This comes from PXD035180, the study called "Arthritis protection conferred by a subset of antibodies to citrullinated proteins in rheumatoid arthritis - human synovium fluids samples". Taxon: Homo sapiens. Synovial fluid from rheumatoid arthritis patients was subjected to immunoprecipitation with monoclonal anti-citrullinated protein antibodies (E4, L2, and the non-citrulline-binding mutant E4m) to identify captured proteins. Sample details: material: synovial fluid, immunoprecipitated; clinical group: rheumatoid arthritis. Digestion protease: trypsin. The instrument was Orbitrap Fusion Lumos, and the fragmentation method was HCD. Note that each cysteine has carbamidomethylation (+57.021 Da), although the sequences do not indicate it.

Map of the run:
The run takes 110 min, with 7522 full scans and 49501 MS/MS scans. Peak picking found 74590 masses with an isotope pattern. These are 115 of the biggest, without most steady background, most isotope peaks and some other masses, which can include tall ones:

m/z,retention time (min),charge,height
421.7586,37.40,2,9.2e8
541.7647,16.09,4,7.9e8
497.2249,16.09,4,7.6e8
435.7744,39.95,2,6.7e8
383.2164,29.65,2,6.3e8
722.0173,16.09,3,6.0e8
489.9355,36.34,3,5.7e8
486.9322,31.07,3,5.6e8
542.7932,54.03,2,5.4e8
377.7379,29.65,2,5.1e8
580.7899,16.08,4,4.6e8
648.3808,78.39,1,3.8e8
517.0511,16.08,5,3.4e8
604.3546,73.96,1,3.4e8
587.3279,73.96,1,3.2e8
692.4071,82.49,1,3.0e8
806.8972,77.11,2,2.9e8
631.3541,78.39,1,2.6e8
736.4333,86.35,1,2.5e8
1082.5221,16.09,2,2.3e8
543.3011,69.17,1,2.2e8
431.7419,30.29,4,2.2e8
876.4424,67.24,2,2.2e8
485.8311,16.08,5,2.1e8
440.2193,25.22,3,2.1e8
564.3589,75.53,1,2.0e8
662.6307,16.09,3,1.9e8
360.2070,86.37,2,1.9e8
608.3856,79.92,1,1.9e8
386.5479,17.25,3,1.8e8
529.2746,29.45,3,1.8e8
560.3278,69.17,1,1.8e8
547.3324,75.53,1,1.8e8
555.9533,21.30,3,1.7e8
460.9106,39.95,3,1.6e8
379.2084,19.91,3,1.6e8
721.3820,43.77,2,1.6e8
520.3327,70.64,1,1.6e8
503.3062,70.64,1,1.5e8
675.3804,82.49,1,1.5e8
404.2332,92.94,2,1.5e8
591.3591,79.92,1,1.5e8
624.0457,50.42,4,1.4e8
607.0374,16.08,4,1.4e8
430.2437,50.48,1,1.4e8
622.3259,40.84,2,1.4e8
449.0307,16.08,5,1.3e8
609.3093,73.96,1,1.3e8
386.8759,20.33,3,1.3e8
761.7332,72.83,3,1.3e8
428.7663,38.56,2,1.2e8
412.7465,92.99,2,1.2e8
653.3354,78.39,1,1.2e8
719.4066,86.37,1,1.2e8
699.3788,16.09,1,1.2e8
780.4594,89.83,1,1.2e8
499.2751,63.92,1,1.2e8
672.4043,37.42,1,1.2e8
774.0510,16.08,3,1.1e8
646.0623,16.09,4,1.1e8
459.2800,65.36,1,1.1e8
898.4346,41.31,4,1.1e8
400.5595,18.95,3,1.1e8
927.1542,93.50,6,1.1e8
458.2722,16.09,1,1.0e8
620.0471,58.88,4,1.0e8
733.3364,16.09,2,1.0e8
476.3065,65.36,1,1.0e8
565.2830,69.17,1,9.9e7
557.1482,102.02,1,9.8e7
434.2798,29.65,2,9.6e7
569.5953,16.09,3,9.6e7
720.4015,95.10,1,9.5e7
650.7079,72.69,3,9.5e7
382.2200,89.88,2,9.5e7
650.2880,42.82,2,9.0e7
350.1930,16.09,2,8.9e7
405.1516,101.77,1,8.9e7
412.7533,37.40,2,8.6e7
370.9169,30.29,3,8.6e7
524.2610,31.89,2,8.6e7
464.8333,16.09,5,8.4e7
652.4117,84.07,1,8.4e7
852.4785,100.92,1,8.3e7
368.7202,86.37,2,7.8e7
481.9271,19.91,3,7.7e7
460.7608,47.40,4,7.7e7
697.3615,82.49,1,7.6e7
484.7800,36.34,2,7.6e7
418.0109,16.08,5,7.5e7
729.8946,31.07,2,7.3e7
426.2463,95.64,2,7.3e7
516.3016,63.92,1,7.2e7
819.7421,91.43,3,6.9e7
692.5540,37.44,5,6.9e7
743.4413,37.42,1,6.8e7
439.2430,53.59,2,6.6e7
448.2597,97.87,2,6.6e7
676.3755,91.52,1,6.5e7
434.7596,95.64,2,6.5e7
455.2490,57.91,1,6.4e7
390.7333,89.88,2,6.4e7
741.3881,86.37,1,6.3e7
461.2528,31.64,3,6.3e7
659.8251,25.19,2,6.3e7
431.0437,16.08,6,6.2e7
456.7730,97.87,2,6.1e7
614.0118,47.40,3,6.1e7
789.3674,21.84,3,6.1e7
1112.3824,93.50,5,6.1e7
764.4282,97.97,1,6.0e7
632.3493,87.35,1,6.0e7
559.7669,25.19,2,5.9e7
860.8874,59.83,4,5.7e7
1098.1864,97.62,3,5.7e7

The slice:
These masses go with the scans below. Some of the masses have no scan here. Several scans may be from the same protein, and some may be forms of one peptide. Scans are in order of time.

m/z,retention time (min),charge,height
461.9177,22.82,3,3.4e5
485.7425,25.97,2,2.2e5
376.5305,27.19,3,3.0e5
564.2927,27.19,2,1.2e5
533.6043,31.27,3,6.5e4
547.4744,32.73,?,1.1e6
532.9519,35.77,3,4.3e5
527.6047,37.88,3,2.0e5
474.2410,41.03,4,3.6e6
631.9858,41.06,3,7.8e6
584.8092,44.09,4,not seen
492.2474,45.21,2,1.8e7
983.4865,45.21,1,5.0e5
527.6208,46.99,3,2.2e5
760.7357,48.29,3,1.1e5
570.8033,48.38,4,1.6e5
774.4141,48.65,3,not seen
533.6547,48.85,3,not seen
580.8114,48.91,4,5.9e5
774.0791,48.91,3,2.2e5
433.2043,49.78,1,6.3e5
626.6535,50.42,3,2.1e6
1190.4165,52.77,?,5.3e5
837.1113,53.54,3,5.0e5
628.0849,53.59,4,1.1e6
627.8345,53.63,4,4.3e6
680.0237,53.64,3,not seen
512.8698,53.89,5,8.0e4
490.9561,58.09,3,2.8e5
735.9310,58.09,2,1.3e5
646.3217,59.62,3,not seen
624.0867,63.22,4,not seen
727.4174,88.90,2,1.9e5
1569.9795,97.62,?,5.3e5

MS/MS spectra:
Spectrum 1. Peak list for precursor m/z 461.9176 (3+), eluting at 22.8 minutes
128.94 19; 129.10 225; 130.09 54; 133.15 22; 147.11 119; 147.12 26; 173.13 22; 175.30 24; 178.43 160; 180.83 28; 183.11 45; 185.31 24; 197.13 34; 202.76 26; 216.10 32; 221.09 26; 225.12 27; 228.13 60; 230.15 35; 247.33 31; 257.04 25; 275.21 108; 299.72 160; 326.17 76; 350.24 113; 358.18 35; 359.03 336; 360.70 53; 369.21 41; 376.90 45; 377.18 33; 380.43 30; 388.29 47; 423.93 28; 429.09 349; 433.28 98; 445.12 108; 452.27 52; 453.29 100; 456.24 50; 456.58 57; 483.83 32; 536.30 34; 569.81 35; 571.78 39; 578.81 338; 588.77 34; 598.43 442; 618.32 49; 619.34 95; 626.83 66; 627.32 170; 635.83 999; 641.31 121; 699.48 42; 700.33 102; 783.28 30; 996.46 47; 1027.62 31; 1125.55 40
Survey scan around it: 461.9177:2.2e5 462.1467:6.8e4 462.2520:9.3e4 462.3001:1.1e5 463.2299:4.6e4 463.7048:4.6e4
Ion assignments:
147.11: y1
275.21: y2
433.28: y4
619.34: y6
578.81: y10++
635.83: y11++
228.13: b2
129.10: y1-H2O
130.09: y1-NH3
569.81: y10-H2O++
626.83: y11-H2O++
627.32: y11-NH3++
456.24: prec-NH3+++
358.18: int. NSR
456.58: prec-NH3+++ 13C
Candidates:
- INSRFFGEGTKK [99%]
Protein: Apolipoprotein B-100 (APOB, P04114)

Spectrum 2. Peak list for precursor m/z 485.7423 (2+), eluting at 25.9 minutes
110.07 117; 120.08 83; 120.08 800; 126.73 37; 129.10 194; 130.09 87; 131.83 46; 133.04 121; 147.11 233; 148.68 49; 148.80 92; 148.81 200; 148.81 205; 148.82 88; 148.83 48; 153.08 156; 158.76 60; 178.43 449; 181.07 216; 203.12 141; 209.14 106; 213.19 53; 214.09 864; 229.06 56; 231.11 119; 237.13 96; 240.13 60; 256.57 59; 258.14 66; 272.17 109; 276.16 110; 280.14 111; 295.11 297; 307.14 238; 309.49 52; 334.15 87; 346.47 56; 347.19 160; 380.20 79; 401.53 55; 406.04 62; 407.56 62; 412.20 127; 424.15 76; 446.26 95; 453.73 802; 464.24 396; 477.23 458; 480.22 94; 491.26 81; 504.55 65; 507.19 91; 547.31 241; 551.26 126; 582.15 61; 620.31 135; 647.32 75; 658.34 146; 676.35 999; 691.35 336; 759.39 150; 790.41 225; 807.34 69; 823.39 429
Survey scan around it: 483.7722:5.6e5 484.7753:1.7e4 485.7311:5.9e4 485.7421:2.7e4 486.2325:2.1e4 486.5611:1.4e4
Ion assignments:
147.11: y1
307.14: y2
491.26: y4
620.31: y5
691.35: y6
790.41: y7
181.07: b1
280.14: b2
480.22: b4
551.26: b5
129.10: y1-H2O
130.09: y1-NH3
153.08: a1
477.23: prec-NH3++
110.07: imm(H)
133.04: imm(C(cam))
Candidates:
- (+43.01)-HVAEAICK [90%]
Protein: Apolipoprotein B-100 (APOB, P04114)

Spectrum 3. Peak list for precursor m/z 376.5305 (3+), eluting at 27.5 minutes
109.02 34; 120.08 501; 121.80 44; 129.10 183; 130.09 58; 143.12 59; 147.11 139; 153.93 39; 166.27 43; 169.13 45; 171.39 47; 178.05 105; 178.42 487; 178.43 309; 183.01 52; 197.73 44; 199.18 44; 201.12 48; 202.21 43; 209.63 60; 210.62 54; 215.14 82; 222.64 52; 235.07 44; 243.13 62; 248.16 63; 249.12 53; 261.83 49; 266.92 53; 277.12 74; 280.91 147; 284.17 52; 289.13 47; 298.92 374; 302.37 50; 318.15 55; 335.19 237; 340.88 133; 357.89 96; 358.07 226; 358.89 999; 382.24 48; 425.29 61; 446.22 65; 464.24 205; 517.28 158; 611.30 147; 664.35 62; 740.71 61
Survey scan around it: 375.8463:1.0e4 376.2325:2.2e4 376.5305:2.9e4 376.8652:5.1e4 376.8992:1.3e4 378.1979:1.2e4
Ion assignments:
147.11: y1
248.16: y2
335.19: y3
464.24: y4
611.30: y5
517.28: b5
664.35: b6
129.10: y1-H2O
130.09: y1-NH3
446.22: y4-H2O
382.24: b4-CH4SO
318.15: int. M(+15.99)GL
120.08: imm(F)
Candidates:
- KM(+15.99)GLAFESTK [99%]
Protein: Apolipoprotein B-100 (APOB, P04114)

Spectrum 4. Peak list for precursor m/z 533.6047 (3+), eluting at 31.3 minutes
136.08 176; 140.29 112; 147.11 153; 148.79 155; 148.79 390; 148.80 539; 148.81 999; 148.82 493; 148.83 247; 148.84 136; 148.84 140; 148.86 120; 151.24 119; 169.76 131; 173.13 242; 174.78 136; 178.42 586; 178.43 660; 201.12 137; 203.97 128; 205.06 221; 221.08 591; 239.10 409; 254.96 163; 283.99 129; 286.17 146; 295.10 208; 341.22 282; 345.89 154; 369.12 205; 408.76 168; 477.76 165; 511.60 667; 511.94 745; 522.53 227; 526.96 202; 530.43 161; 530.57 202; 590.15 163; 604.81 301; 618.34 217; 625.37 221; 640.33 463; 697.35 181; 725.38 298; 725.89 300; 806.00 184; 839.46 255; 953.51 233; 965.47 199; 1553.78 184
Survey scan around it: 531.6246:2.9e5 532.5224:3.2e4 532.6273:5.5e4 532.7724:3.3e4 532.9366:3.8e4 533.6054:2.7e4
Ion assignments:
147.11: y1
341.22: y3
604.81: y11++
640.33: y12++
725.38: y14++
205.06: b2
511.60: prec-CH4SO+++
511.94: prec-CH4SO+++ 13C
725.89: y14++ 13C
Candidates:
- M(+15.99)GLAFESTKSTSPPK as its M+2 isotope [65%]
- none of these [35%]
Protein: Apolipoprotein B-100 (APOB, P04114), if the peptide is right

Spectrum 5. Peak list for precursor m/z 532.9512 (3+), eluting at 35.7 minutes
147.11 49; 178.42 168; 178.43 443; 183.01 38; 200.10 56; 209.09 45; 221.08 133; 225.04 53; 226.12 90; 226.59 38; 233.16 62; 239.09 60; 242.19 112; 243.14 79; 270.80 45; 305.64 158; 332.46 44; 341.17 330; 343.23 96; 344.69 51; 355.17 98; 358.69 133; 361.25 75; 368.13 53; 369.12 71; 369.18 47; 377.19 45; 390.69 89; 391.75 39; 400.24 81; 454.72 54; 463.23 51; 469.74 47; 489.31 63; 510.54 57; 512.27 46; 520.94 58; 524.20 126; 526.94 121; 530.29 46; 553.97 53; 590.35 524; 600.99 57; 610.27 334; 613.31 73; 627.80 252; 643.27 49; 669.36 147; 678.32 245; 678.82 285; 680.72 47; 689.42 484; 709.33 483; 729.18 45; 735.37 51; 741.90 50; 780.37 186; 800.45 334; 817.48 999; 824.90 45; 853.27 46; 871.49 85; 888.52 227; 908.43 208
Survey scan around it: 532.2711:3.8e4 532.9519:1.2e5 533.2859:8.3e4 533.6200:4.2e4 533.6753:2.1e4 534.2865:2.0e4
Ion assignments:
147.11: y1
361.25: y3
489.31: y4
590.35: y5
689.42: y6
817.48: y7
888.52: y8
741.90: y13++
243.14: b2
463.23: b4
610.27: b5
305.64: b5++
709.33: b6
355.17: b6++
780.37: b7
390.69: b7++
908.43: b8
454.72: b8++
242.19: y2-H2O
343.23: y3-H2O
800.45: y7-NH3
400.24: y7-H2O++
871.49: y8-NH3
226.12: b2-NH3
200.10: int. AQ
368.13: int. YGM(+15.99)
Candidates:
- NKYGM(+15.99)VAQVTQTLK [99%]
Protein: Apolipoprotein B-100 (APOB, P04114)

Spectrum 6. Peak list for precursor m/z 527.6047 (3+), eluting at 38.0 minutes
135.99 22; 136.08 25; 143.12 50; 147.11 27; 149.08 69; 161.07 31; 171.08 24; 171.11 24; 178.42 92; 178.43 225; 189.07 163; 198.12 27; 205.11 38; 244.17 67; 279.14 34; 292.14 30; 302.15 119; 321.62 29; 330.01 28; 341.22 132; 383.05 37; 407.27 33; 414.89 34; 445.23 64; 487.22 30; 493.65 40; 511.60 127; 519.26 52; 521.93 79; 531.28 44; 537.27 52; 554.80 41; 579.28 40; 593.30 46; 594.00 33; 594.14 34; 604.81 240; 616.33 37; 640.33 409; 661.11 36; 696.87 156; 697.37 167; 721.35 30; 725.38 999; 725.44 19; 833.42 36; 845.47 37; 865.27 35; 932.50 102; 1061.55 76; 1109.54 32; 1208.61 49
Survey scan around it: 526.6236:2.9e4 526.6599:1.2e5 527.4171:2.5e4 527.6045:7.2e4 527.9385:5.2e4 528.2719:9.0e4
Ion assignments:
147.11: y1
244.17: y2
341.22: y3
171.11: y3++
616.33: y6
845.47: y8
932.50: y9
1061.55: y10
531.28: y10++
1208.61: y11
604.81: y11++
640.33: y12++
696.87: y13++
725.38: y14++
189.07: b2
302.15: b3
161.07: a2
521.93: prec-NH3+++
697.37: y13++ 13C
Candidates:
- MGLAFESTKSTSPPK [99%]
Protein: Apolipoprotein B-100 (APOB, P04114)

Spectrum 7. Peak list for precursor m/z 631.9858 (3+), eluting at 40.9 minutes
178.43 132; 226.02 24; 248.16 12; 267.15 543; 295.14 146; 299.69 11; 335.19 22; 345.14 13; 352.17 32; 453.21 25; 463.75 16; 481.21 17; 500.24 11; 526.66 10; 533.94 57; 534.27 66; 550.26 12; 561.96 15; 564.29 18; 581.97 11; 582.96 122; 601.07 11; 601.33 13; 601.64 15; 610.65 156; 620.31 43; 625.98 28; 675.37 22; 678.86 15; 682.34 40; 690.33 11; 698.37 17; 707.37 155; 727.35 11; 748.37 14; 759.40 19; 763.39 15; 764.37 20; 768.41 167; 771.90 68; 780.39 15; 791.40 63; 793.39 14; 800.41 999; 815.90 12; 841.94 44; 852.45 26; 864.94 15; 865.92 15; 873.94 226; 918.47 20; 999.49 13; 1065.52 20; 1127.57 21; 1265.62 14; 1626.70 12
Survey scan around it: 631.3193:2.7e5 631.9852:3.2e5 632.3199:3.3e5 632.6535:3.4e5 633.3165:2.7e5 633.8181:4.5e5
Ion assignments:
248.16: y2
335.19: y3
682.34: y6
852.45: y8
999.49: y9
500.24: y9++
1127.57: y10
564.29: y10++
678.86: y12++
707.37: y13++
771.90: y14++
800.41: y15++
533.94: y15+++
873.94: y16++
582.96: y16+++
295.14: b2
352.17: b3
481.21: b4
550.26: b10++
780.39: b14++
675.37: y13-CH4SO++
698.37: y13-H2O++
768.41: y15-CH4SO++
791.40: y15-H2O++
841.94: y16-CH4SO++
864.94: y16-H2O++
267.15: a2
453.21: a4
610.65: prec-CH4SO+++
625.98: prec-H2O+++
345.14: int. GEGT
534.27: y15+++ 13C
Candidates:
- FFGEGTKKM(+15.99)GLAFESTK [99%]
Protein: Apolipoprotein B-100 (APOB, P04114)

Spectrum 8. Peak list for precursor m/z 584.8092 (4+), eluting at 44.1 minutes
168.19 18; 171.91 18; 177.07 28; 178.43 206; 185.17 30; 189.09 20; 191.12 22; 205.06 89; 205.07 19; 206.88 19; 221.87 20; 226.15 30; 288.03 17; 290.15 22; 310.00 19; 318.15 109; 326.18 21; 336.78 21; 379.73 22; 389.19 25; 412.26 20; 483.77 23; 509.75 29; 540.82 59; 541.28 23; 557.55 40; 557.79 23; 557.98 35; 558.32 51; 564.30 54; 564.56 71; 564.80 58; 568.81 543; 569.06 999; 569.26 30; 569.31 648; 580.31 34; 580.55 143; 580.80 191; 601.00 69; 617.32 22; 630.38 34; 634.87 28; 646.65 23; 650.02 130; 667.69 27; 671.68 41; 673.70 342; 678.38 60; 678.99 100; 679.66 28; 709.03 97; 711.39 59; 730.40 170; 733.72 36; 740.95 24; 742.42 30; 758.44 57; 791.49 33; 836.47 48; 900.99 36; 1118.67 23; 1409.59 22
Ion assignments:
630.38: y6
758.44: y7
379.73: y7++
540.82: y10++
634.87: y12++
678.38: y13++
742.42: y14++
836.47: y16++
557.98: y16+++
900.99: y17++
601.00: y17+++
650.02: y18+++
673.70: y19+++
711.39: y20+++
730.40: y21+++
205.06: b2
318.15: b3
389.19: b4
177.07: a2
290.15: a3
568.81: prec-CH4SO++++
580.31: prec-H2O++++
580.55: prec-NH3++++
558.32: y16+++ 13C
569.06: prec-CH4SO++++ 13C
569.31: prec-CH4SO++++ 13C2
580.80: prec-NH3++++ 13C
Candidates:
- M(+15.99)GLAFESTKSTSPPKQAEAVLK [99%]
Protein: Apolipoprotein B-100 (APOB, P04114)

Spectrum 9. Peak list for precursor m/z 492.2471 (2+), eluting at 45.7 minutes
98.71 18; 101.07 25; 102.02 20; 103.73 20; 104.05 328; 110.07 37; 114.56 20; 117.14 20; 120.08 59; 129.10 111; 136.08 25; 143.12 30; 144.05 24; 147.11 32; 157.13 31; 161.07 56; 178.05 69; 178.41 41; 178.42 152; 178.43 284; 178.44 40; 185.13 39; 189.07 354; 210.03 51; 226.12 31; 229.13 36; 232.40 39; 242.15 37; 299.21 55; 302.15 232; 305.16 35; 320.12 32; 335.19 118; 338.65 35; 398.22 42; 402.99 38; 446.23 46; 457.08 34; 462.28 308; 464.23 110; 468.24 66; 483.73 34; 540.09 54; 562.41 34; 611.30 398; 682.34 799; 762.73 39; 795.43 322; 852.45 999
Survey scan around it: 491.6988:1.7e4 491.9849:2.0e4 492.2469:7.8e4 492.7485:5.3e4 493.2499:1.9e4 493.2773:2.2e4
Relative to scan 6, the neutral mass is about 597.31 Da lighter. Recurring here: that scan's b2, b3 and y1. Shifted by that mass, divided by the ion's charge: scan 6's y9 to 335.19 (y3 here), y10 to 464.23 (y4 here), y11 to 611.30 (y5 here), y13++ to 398.22 (y7++ here).
Ion assignments:
147.11: y1
335.19: y3
464.23: y4
611.30: y5
682.34: y6
795.43: y7
398.22: y7++
852.45: y8
189.07: b2
302.15: b3
129.10: y1-H2O
446.23: y4-H2O
161.07: a2
483.73: prec-NH3++
157.13: int. LA-CO
185.13: int. LA
242.15: int. GLA
104.05: imm(M)
120.08: imm(F)
Candidates:
- MGLAFESTK [99%]
Protein: Apolipoprotein B-100 (APOB, P04114)

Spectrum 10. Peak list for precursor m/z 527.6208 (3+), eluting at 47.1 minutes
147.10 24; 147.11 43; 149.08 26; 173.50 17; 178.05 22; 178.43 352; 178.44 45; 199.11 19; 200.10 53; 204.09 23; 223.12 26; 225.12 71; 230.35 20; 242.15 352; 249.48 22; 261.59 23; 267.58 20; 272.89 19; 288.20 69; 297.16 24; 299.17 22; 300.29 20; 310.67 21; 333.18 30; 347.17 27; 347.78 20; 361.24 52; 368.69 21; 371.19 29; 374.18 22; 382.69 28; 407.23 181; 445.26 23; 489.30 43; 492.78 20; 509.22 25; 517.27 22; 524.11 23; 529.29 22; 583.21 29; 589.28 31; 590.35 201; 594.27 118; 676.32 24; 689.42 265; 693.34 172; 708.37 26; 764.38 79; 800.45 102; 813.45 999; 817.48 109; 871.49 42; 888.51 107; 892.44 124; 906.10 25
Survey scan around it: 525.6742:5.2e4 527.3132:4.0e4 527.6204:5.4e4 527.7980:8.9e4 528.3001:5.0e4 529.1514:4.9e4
Against scan 5, this peptide measures about 15.99 Da lighter. Recurring here: that scan's y1, y3, y4, y5, y6, y7 and y8. Moved by the same mass, divided by the ion's charge: that scan's b5 to 594.27, b6 to 693.34, b6++ to 347.17, b7 to 764.38, b7++ to 382.69.
Ion assignments:
147.11: y1
361.24: y3
489.30: y4
590.35: y5
689.42: y6
817.48: y7
888.51: y8
594.27: b5
693.34: b6
347.17: b6++
764.38: b7
382.69: b7++
892.44: b8
800.45: y7-NH3
871.49: y8-NH3
676.32: b6-NH3
374.18: b7-NH3++
299.17: int. VAQ
Candidates:
- NKYGMVAQVTQTLK [99%]
Protein: Apolipoprotein B-100 (APOB, P04114)

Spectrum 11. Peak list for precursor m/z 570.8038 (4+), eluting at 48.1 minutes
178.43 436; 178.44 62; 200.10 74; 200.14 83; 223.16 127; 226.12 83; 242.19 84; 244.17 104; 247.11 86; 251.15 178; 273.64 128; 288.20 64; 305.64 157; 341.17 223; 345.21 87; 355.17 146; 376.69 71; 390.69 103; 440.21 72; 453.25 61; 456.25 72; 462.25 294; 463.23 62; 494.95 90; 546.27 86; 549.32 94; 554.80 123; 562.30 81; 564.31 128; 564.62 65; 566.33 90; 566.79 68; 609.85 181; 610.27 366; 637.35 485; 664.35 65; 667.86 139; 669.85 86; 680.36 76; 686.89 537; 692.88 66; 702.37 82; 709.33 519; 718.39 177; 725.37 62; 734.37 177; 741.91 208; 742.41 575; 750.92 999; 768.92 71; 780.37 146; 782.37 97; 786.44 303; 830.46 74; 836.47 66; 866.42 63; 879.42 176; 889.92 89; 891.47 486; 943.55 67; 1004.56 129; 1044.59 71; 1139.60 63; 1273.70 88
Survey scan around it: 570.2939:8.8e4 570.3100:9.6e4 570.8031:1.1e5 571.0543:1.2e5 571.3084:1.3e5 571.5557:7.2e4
Against scan 5, this peptide measures about 683.35 Da heavier. Recurring here: scan 5's b4, b5, b5++, b6, b6++, b7 and b7++. Shifted by that mass: that scan's y1 to 830.46 (y7 here), y3 to 1044.59 (y9 here), y5 to 1273.70 (y11 here).
Ion assignments:
244.17: y2
345.21: y3
702.37: y6
830.46: y7
943.55: y8
1044.59: y9
1273.70: y11
637.35: y11++
686.89: y12++
750.92: y13++
786.44: y14++
463.23: b4
610.27: b5
305.64: b5++
709.33: b6
355.17: b6++
780.37: b7
390.69: b7++
741.91: y13-H2O++
742.41: y13-NH3++
226.12: b2-NH3
546.27: b10-NH3++
554.80: prec-CH4SO++++
200.10: int. AQ
242.19: int. LK
Candidates:
- NKYGM(+15.99)VAQVTQTLKLEDTPK [99%]
Protein: Apolipoprotein B-100 (APOB, P04114)

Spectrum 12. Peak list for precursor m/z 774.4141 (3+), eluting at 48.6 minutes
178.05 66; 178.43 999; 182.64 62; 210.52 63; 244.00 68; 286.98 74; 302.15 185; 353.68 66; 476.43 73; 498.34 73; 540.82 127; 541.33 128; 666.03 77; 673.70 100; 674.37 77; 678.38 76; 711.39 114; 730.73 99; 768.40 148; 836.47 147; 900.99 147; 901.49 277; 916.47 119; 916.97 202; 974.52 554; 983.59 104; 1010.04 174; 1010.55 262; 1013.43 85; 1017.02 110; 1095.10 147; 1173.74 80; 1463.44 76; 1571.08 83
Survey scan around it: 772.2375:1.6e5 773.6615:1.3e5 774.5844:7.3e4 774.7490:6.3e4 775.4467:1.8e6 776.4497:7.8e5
Ion assignments:
983.59: y9
540.82: y10++
678.38: y13++
836.47: y16++
900.99: y17++
974.52: y18++
1010.04: y19++
673.70: y19+++
711.39: y20+++
1095.10: y21++
302.15: b3
768.40: prec-NH3+++
541.33: y10++ 13C
901.49: y17++ 13C
1010.55: y19++ 13C
Candidates:
- MGLAFESTKSTSPPKQAEAVLK as its M+1 isotope [90%]
Protein: Apolipoprotein B-100 (APOB, P04114)

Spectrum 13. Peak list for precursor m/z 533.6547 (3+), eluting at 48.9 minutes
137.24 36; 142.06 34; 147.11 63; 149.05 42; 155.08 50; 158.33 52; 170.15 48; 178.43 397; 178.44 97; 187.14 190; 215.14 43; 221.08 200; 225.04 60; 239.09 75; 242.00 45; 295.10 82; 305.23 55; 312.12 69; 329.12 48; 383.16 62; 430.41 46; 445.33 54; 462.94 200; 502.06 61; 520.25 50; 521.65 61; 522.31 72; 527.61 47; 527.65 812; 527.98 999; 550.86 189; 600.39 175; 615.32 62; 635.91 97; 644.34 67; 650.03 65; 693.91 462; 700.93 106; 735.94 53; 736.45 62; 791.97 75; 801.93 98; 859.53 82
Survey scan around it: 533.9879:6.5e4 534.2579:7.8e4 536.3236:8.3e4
Ion assignments:
147.11: y1
859.53: y7
550.86: y9++
600.39: y10++
635.91: y11++
735.94: y13++
312.12: b3-NH3
383.16: b4-NH3
527.65: prec-H2O+++
527.98: prec-NH3+++
187.14: int. TL-CO
215.14: int. TL
736.45: y13++ 13C
Candidates:
- QAEAVLKTLQELKK [90%]
Protein: Apolipoprotein B-100 (APOB, P04114)

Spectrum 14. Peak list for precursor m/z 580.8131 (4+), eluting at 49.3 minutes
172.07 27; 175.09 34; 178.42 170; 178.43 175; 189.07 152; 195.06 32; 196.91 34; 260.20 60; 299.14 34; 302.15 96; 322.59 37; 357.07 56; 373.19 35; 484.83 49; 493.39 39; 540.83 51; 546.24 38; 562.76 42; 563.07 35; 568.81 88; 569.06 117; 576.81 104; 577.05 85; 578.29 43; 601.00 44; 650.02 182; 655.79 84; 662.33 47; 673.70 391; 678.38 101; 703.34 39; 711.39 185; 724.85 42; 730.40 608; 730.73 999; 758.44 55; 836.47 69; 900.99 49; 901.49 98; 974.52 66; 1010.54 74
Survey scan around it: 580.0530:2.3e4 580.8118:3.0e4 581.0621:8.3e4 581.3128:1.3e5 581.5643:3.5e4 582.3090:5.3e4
Against scan 8, the neutral mass is about 15.98 Da lighter. Recurring here: scan 8's y13++, y16++, y17++, y17+++, y18+++, y19+++, y20+++ and y21+++.
Ion assignments:
260.20: y2
758.44: y7
540.83: y10++
678.38: y13++
836.47: y16++
900.99: y17++
601.00: y17+++
974.52: y18++
650.02: y18+++
673.70: y19+++
711.39: y20+++
730.40: y21+++
189.07: b2
302.15: b3
373.19: b4
730.73: y21+++ 13C
901.49: y17++ 13C
Candidates:
- MGLAFESTKSTSPPKQAEAVLK [90%]
Protein: Apolipoprotein B-100 (APOB, P04114)

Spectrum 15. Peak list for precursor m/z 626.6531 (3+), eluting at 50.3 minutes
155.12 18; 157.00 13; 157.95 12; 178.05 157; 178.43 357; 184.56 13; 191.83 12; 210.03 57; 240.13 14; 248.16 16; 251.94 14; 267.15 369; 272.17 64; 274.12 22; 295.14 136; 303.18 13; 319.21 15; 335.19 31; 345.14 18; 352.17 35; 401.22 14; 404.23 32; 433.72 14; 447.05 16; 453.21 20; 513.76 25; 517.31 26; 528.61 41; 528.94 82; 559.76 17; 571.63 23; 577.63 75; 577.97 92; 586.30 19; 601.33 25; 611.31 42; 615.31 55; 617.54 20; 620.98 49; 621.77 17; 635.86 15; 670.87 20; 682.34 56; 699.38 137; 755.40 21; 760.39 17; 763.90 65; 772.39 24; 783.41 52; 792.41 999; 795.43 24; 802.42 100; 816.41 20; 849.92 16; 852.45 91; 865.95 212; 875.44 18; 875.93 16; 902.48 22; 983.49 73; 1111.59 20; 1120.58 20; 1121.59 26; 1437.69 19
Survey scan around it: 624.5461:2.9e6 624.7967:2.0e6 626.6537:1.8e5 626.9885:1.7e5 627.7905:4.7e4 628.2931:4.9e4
Compared with scan 7, the neutral mass is about 16.00 Da lighter. Recurring here: that scan's b2, b3, y2, y3, y6 and y8. Shifted by that mass, divided by the ion's charge: scan 7's b14++ to 772.39, y9 to 983.49, y10 to 1111.59, y12++ to 670.87, y13++ to 699.38.
Ion assignments:
248.16: y2
335.19: y3
611.31: y5
682.34: y6
795.43: y7
852.45: y8
983.49: y9
1111.59: y10
670.87: y12++
699.38: y13++
763.90: y14++
792.41: y15++
528.61: y15+++
865.95: y16++
577.63: y16+++
295.14: b2
352.17: b3
513.76: b9++
772.39: b14++
783.41: y15-H2O++
267.15: a2
620.98: prec-NH3+++
345.14: int. GEGT
577.97: y16+++ 13C
Candidates:
- FFGEGTKKMGLAFESTK [99%]
Protein: Apolipoprotein B-100 (APOB, P04114)

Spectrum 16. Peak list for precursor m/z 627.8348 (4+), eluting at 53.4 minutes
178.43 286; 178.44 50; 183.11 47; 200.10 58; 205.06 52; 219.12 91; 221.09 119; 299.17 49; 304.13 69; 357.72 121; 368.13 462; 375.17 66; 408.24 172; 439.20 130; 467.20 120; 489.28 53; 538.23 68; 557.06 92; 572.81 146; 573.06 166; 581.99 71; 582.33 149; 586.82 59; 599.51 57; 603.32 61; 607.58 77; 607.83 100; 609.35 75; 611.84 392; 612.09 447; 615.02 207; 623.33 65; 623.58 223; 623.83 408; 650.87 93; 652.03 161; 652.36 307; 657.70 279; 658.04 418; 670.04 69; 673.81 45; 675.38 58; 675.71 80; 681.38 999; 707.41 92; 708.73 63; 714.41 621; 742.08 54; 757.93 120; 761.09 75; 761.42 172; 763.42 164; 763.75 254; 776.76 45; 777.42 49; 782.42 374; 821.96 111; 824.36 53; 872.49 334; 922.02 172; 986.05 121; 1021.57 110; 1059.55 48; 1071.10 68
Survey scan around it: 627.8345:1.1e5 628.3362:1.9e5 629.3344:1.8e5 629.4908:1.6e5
Ion assignments:
489.28: y4
357.72: y6++
408.24: y7++
1059.55: y9
586.82: y10++
650.87: y11++
707.41: y12++
757.93: y13++
821.96: y14++
872.49: y15++
581.99: y15+++
922.02: y16++
615.02: y16+++
986.05: y17++
657.70: y17+++
1021.57: y18++
681.38: y18+++
1071.10: y19++
714.41: y19+++
763.42: y20+++
572.81: y20++++
782.42: y21+++
221.09: b2
368.13: b3
467.20: b4
538.23: b5
304.13: b3-CH4SO
439.20: a4
611.84: prec-CH4SO++++
623.33: prec-H2O++++
623.58: prec-NH3++++
200.10: int. AQ
205.06: int. GM(+15.99)
299.17: int. VAQ
375.17: int. GM(+15.99)VA
573.06: y20++++ 13C
582.33: y15+++ 13C
612.09: prec-CH4SO++++ 13C
623.83: prec-NH3++++ 13C
658.04: y17+++ 13C
763.75: y20+++ 13C
Candidates:
- YGM(+15.99)VAQVTQTLKLEDTPKINSR [99%]
Protein: Apolipoprotein B-100 (APOB, P04114)

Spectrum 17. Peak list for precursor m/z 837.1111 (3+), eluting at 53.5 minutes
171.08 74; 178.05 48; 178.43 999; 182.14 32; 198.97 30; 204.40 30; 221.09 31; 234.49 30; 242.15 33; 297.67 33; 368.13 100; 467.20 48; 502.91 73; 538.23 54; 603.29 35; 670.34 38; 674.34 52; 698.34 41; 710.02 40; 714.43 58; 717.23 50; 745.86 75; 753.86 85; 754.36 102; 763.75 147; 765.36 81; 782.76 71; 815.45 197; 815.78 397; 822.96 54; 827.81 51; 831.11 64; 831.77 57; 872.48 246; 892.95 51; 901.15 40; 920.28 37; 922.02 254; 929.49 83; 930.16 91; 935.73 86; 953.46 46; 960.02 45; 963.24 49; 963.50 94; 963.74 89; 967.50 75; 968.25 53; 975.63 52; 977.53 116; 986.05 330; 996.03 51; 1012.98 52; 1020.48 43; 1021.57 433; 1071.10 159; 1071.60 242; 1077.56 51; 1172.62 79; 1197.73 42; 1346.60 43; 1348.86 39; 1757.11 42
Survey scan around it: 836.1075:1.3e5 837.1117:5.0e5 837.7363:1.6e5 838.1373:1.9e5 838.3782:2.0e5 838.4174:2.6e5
Ion assignments:
714.43: y6
1172.62: y10
872.48: y15++
922.02: y16++
986.05: y17++
1021.57: y18++
1071.10: y19++
221.09: b2
368.13: b3
467.20: b4
538.23: b5
765.36: b7
977.53: y17-NH3++
815.45: prec-CH4SO+++
831.11: prec-NH3+++
815.78: prec-CH4SO+++ 13C
1071.60: y19++ 13C
Candidates:
- YGM(+15.99)VAQVTQTLKLEDTPKINSR as its M+1 isotope [90%]
Protein: Apolipoprotein B-100 (APOB, P04114)

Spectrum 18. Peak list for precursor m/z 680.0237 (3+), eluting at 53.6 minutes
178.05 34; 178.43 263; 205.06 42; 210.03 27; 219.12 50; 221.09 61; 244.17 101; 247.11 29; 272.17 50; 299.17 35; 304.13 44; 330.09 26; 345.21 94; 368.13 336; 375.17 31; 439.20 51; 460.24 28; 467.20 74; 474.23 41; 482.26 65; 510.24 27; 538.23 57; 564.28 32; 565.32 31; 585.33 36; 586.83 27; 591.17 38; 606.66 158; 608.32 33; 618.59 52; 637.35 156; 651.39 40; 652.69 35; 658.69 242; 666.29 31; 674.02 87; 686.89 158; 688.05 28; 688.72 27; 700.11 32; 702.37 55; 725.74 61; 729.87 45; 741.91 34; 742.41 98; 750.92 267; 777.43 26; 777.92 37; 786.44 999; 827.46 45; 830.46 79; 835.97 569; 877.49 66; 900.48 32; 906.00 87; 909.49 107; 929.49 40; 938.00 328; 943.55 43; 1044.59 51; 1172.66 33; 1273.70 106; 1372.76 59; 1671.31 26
Against scan 11, this peptide measures about 242.14 Da lighter. The peaks in common include scan 11's y7, y8, y9, y11, y11++, y12++, y13++ and y14++. Moved by the same mass: that scan's b4 to 221.09 (b2 here), b5 to 368.13 (b3 here), b6 to 467.20 (b4 here), b7 to 538.23 (b5 here).
Ion assignments:
244.17: y2
345.21: y3
460.24: y4
702.37: y6
830.46: y7
943.55: y8
1044.59: y9
1172.66: y10
586.83: y10++
1273.70: y11
637.35: y11++
1372.76: y12
686.89: y12++
750.92: y13++
786.44: y14++
835.97: y15++
909.49: y16++
606.66: y16+++
938.00: y17++
221.09: b2
368.13: b3
467.20: b4
538.23: b5
666.29: b6
741.91: y13-H2O++
742.41: y13-NH3++
777.43: y14-H2O++
777.92: y14-NH3++
827.46: y15-NH3++
877.49: y16-CH4SO++
900.48: y16-H2O++
906.00: y17-CH4SO++
929.49: y17-NH3++
304.13: b3-CH4SO
474.23: b5-CH4SO
439.20: a4
510.24: a5
658.69: prec-CH4SO+++
674.02: prec-H2O+++
205.06: int. GM(+15.99)
219.12: int. M(+15.99)V-CO
247.11: int. M(+15.99)V
299.17: int. VAQ
375.17: int. GM(+15.99)VA
Candidates:
- YGM(+15.99)VAQVTQTLKLEDTPK [99%]
Protein: Apolipoprotein B-100 (APOB, P04114)

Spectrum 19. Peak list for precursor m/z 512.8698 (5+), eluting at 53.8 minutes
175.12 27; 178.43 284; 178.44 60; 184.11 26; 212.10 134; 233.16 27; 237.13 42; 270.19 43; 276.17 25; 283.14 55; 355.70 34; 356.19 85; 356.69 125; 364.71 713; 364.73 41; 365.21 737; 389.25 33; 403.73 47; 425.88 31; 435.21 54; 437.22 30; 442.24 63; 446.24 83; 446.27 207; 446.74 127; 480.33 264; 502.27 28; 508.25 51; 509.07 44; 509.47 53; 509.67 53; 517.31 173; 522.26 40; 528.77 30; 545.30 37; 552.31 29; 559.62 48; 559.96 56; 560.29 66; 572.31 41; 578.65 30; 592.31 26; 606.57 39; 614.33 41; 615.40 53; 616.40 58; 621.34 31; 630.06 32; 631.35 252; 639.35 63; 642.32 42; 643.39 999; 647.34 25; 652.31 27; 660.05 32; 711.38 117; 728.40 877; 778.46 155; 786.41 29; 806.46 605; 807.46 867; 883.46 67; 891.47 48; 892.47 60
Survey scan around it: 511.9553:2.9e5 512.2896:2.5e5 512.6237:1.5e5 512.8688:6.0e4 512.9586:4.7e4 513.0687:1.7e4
Ion assignments:
389.25: y3
552.31: y4
639.35: y5
786.41: y6
883.46: y7
442.24: y7++
572.31: y9++
237.13: b2
437.22: b4
508.25: b5
621.34: b6
652.31: b11++
435.21: b11+++
559.62: b14+++
509.07: prec-H2O^5
559.96: b14+++ 13C
560.29: b14+++ 13C2
Candidates:
- HVAEAICKEQHLFLPFSYKNK as its M+1 isotope [90%]
Protein: Apolipoprotein B-100 (APOB, P04114)

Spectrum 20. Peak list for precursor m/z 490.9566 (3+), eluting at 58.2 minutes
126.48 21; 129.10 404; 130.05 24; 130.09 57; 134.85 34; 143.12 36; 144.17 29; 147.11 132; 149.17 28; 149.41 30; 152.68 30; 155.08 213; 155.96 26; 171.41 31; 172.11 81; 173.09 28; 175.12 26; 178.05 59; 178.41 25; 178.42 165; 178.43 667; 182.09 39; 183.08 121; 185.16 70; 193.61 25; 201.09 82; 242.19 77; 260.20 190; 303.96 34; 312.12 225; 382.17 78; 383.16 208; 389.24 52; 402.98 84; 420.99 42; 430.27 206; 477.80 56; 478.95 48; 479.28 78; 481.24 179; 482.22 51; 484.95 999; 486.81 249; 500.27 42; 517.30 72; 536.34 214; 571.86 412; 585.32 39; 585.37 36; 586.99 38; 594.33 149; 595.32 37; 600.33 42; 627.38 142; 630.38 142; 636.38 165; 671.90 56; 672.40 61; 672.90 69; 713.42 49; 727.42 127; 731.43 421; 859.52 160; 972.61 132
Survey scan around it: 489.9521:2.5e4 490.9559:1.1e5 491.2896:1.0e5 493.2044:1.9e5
Relative to scan 13, this peptide measures about 128.09 Da lighter. Recurring here: scan 13's y1. Shifted by that mass, divided by the ion's charge: scan 13's y7 to 731.43 (y6 here), y9++ to 486.81 (y8++ here), y10++ to 536.34 (y9++ here), y11++ to 571.86 (y10++ here), y13++ to 671.90 (y12++ here).
Ion assignments:
147.11: y1
260.20: y2
389.24: y3
517.30: y4
630.38: y5
731.43: y6
859.52: y7
430.27: y7++
972.61: y8
486.81: y8++
536.34: y9++
571.86: y10++
636.38: y11++
671.90: y12++
129.10: y1-H2O
130.09: y1-NH3
242.19: y2-H2O
500.27: y4-NH3
713.42: y6-H2O
477.80: y8-H2O++
627.38: y11-H2O++
182.09: b2-H2O
183.08: b2-NH3
312.12: b3-NH3
382.17: b4-H2O
383.16: b4-NH3
481.24: b5-H2O
482.22: b5-NH3
594.33: b6-H2O
172.11: a2
484.95: prec-H2O+++
173.09: int. AE-CO
201.09: int. AE
672.40: y12++ 13C
672.90: y12++ 13C2
Candidates:
- QAEAVLKTLQELK [99%]
Protein: Apolipoprotein B-100 (APOB, P04114)

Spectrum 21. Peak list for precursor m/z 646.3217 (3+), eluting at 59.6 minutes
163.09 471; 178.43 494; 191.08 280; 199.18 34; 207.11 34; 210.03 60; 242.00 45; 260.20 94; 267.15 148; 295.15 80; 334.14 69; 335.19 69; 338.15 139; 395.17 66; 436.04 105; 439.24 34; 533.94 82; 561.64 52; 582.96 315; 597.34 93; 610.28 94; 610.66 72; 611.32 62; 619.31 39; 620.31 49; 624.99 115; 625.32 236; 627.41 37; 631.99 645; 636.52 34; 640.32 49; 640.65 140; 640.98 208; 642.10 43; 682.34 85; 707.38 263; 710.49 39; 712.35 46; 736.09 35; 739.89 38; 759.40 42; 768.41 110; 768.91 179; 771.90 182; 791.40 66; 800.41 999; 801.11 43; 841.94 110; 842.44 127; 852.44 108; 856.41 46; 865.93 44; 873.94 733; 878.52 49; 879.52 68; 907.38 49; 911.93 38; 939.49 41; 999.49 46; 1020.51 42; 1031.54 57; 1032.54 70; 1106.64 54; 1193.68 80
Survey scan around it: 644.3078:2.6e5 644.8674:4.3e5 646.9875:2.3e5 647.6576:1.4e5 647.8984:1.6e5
Compared with scan 7, the neutral mass is about 43.01 Da heavier. Shared peaks include scan 7's y8, y9, y13++, y14++, y15++, y15+++, y16++ and y16+++. Shifted by that mass: that scan's b2 to 338.15, b3 to 395.17.
Ion assignments:
335.19: y3
682.34: y6
852.44: y8
999.49: y9
707.38: y13++
771.90: y14++
800.41: y15++
533.94: y15+++
873.94: y16++
582.96: y16+++
191.08: b1
338.15: b2
395.17: b3
739.89: y14-CH4SO++
768.41: y15-CH4SO++
791.40: y15-H2O++
841.94: y16-CH4SO++
619.31: b11-H2O++
163.09: a1
624.99: prec-CH4SO+++
640.32: prec-H2O+++
640.65: prec-NH3+++
334.14: int. FGE
625.32: prec-CH4SO+++ 13C
640.98: prec-NH3+++ 13C
768.91: y15-CH4SO++ 13C
842.44: y16-CH4SO++ 13C
Candidates:
- (+43.01)-FFGEGTKKM(+15.99)GLAFESTK [85%]
- none of these [15%]
Protein: Apolipoprotein B-100 (APOB, P04114)

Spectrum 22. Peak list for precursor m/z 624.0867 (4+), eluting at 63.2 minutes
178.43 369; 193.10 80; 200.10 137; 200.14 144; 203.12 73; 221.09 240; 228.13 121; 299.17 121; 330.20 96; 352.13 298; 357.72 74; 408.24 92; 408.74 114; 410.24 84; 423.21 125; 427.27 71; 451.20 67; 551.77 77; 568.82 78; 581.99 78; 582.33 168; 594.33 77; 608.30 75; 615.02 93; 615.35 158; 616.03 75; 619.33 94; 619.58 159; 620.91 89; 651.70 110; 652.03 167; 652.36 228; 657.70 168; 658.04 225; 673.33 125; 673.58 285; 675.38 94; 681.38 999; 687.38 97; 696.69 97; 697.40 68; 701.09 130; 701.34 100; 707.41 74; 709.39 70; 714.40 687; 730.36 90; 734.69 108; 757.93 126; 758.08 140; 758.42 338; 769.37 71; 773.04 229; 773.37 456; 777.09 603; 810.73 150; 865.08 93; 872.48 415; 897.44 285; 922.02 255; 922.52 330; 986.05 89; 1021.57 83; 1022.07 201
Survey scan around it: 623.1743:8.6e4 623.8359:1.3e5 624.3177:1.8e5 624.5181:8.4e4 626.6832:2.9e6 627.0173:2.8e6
Ion assignments:
357.72: y6++
408.24: y7++
707.41: y12++
757.93: y13++
872.48: y15++
581.99: y15+++
922.02: y16++
615.02: y16+++
986.05: y17++
657.70: y17+++
1021.57: y18++
681.38: y18+++
714.40: y19+++
758.08: y20+++
568.82: y20++++
777.09: y21+++
221.09: b2
352.13: b3
451.20: b4
697.40: y6-NH3
193.10: a2
423.21: a4
619.33: prec-H2O++++
619.58: prec-NH3++++
200.10: int. AQ
200.14: int. QV-CO
228.13: int. QV
299.17: int. VAQ
408.74: y7++ 13C
582.33: y15+++ 13C
615.35: y16+++ 13C
658.04: y17+++ 13C
758.42: y20+++ 13C
922.52: y16++ 13C
1022.07: y18++ 13C
Candidates:
- YGMVAQVTQTLKLEDTPKINSR as its M+1 isotope [99%]
Protein: Apolipoprotein B-100 (APOB, P04114)

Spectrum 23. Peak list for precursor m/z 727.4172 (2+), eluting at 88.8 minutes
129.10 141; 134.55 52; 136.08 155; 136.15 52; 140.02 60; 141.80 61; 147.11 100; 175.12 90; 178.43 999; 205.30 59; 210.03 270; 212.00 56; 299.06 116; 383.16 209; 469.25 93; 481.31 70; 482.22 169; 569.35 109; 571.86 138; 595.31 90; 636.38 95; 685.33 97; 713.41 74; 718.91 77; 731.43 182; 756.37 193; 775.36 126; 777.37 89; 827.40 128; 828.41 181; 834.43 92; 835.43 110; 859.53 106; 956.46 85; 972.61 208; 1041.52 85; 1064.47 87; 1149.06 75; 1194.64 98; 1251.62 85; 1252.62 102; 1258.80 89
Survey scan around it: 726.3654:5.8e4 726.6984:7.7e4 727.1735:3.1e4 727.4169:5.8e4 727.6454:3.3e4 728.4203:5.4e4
Relative to scan 20, the neutral mass is about 17.03 Da lighter. The peaks in common include scan 20's y1, y6, y7, y8, y10++ and y11++.
Ion assignments:
147.11: y1
731.43: y6
859.53: y7
972.61: y8
571.86: y10++
636.38: y11++
383.16: b4
482.22: b5
595.31: b6
1194.64: b11
129.10: y1-H2O
713.41: y6-H2O
Candidates:
- (-17.03)-QAEAVLKTLQELK [99%]
Protein: Apolipoprotein B-100 (APOB, P04114)

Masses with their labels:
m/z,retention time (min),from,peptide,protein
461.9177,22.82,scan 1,INSRFFGEGTKK,APOB
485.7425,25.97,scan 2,(+43.01)-HVAEAICK,APOB
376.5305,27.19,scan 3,KM(+15.99)GLAFESTK,APOB
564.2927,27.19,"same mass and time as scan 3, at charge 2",KM(+15.99)GLAFESTK,APOB
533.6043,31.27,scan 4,M(+15.99)GLAFESTKSTSPPK as its M+2 isotope (uncertain),"APOB, if the peptide is right"
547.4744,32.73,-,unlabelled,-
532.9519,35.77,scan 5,NKYGM(+15.99)VAQVTQTLK,APOB
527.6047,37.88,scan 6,MGLAFESTKSTSPPK,APOB
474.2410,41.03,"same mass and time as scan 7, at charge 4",FFGEGTKKM(+15.99)GLAFESTK,APOB
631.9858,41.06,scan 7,FFGEGTKKM(+15.99)GLAFESTK,APOB
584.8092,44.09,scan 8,M(+15.99)GLAFESTKSTSPPKQAEAVLK,APOB
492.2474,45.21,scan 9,MGLAFESTK,APOB
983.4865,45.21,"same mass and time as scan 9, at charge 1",MGLAFESTK,APOB
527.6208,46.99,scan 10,NKYGMVAQVTQTLK,APOB
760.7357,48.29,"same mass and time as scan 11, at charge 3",NKYGM(+15.99)VAQVTQTLKLEDTPK,APOB
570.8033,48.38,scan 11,NKYGM(+15.99)VAQVTQTLKLEDTPK,APOB
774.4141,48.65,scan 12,MGLAFESTKSTSPPKQAEAVLK as its M+1 isotope,APOB
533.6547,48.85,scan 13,QAEAVLKTLQELKK,APOB
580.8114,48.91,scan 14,MGLAFESTKSTSPPKQAEAVLK,APOB
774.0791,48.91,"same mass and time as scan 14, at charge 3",MGLAFESTKSTSPPKQAEAVLK,APOB
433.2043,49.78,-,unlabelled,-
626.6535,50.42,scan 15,FFGEGTKKMGLAFESTK,APOB
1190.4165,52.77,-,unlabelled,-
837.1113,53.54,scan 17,YGM(+15.99)VAQVTQTLKLEDTPKINSR as its M+1 isotope,APOB
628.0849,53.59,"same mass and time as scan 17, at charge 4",YGM(+15.99)VAQVTQTLKLEDTPKINSR as its M+1 isotope,APOB
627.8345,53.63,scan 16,YGM(+15.99)VAQVTQTLKLEDTPKINSR,APOB
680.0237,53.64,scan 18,YGM(+15.99)VAQVTQTLKLEDTPK,APOB
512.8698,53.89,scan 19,HVAEAICKEQHLFLPFSYKNK as its M+1 isotope,APOB
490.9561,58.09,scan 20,QAEAVLKTLQELK,APOB
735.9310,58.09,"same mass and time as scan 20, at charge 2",QAEAVLKTLQELK,APOB
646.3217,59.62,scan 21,(+43.01)-FFGEGTKKM(+15.99)GLAFESTK,APOB
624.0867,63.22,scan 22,YGMVAQVTQTLKLEDTPKINSR as its M+1 isotope,APOB
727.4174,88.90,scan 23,(-17.03)-QAEAVLKTLQELK,APOB
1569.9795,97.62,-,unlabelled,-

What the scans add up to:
- Scans 1, 2, 3, 5, 6, 7, 8, 9, 10, 11, 12, 13, 14, 15, 16, 17, 18, 19, 20, 21, 22 and 23: 14 peptides of Apolipoprotein B-100 (APOB, P04114). These scans cover residues 255-334 of its 4563 residues. Scan 4 may belong here too.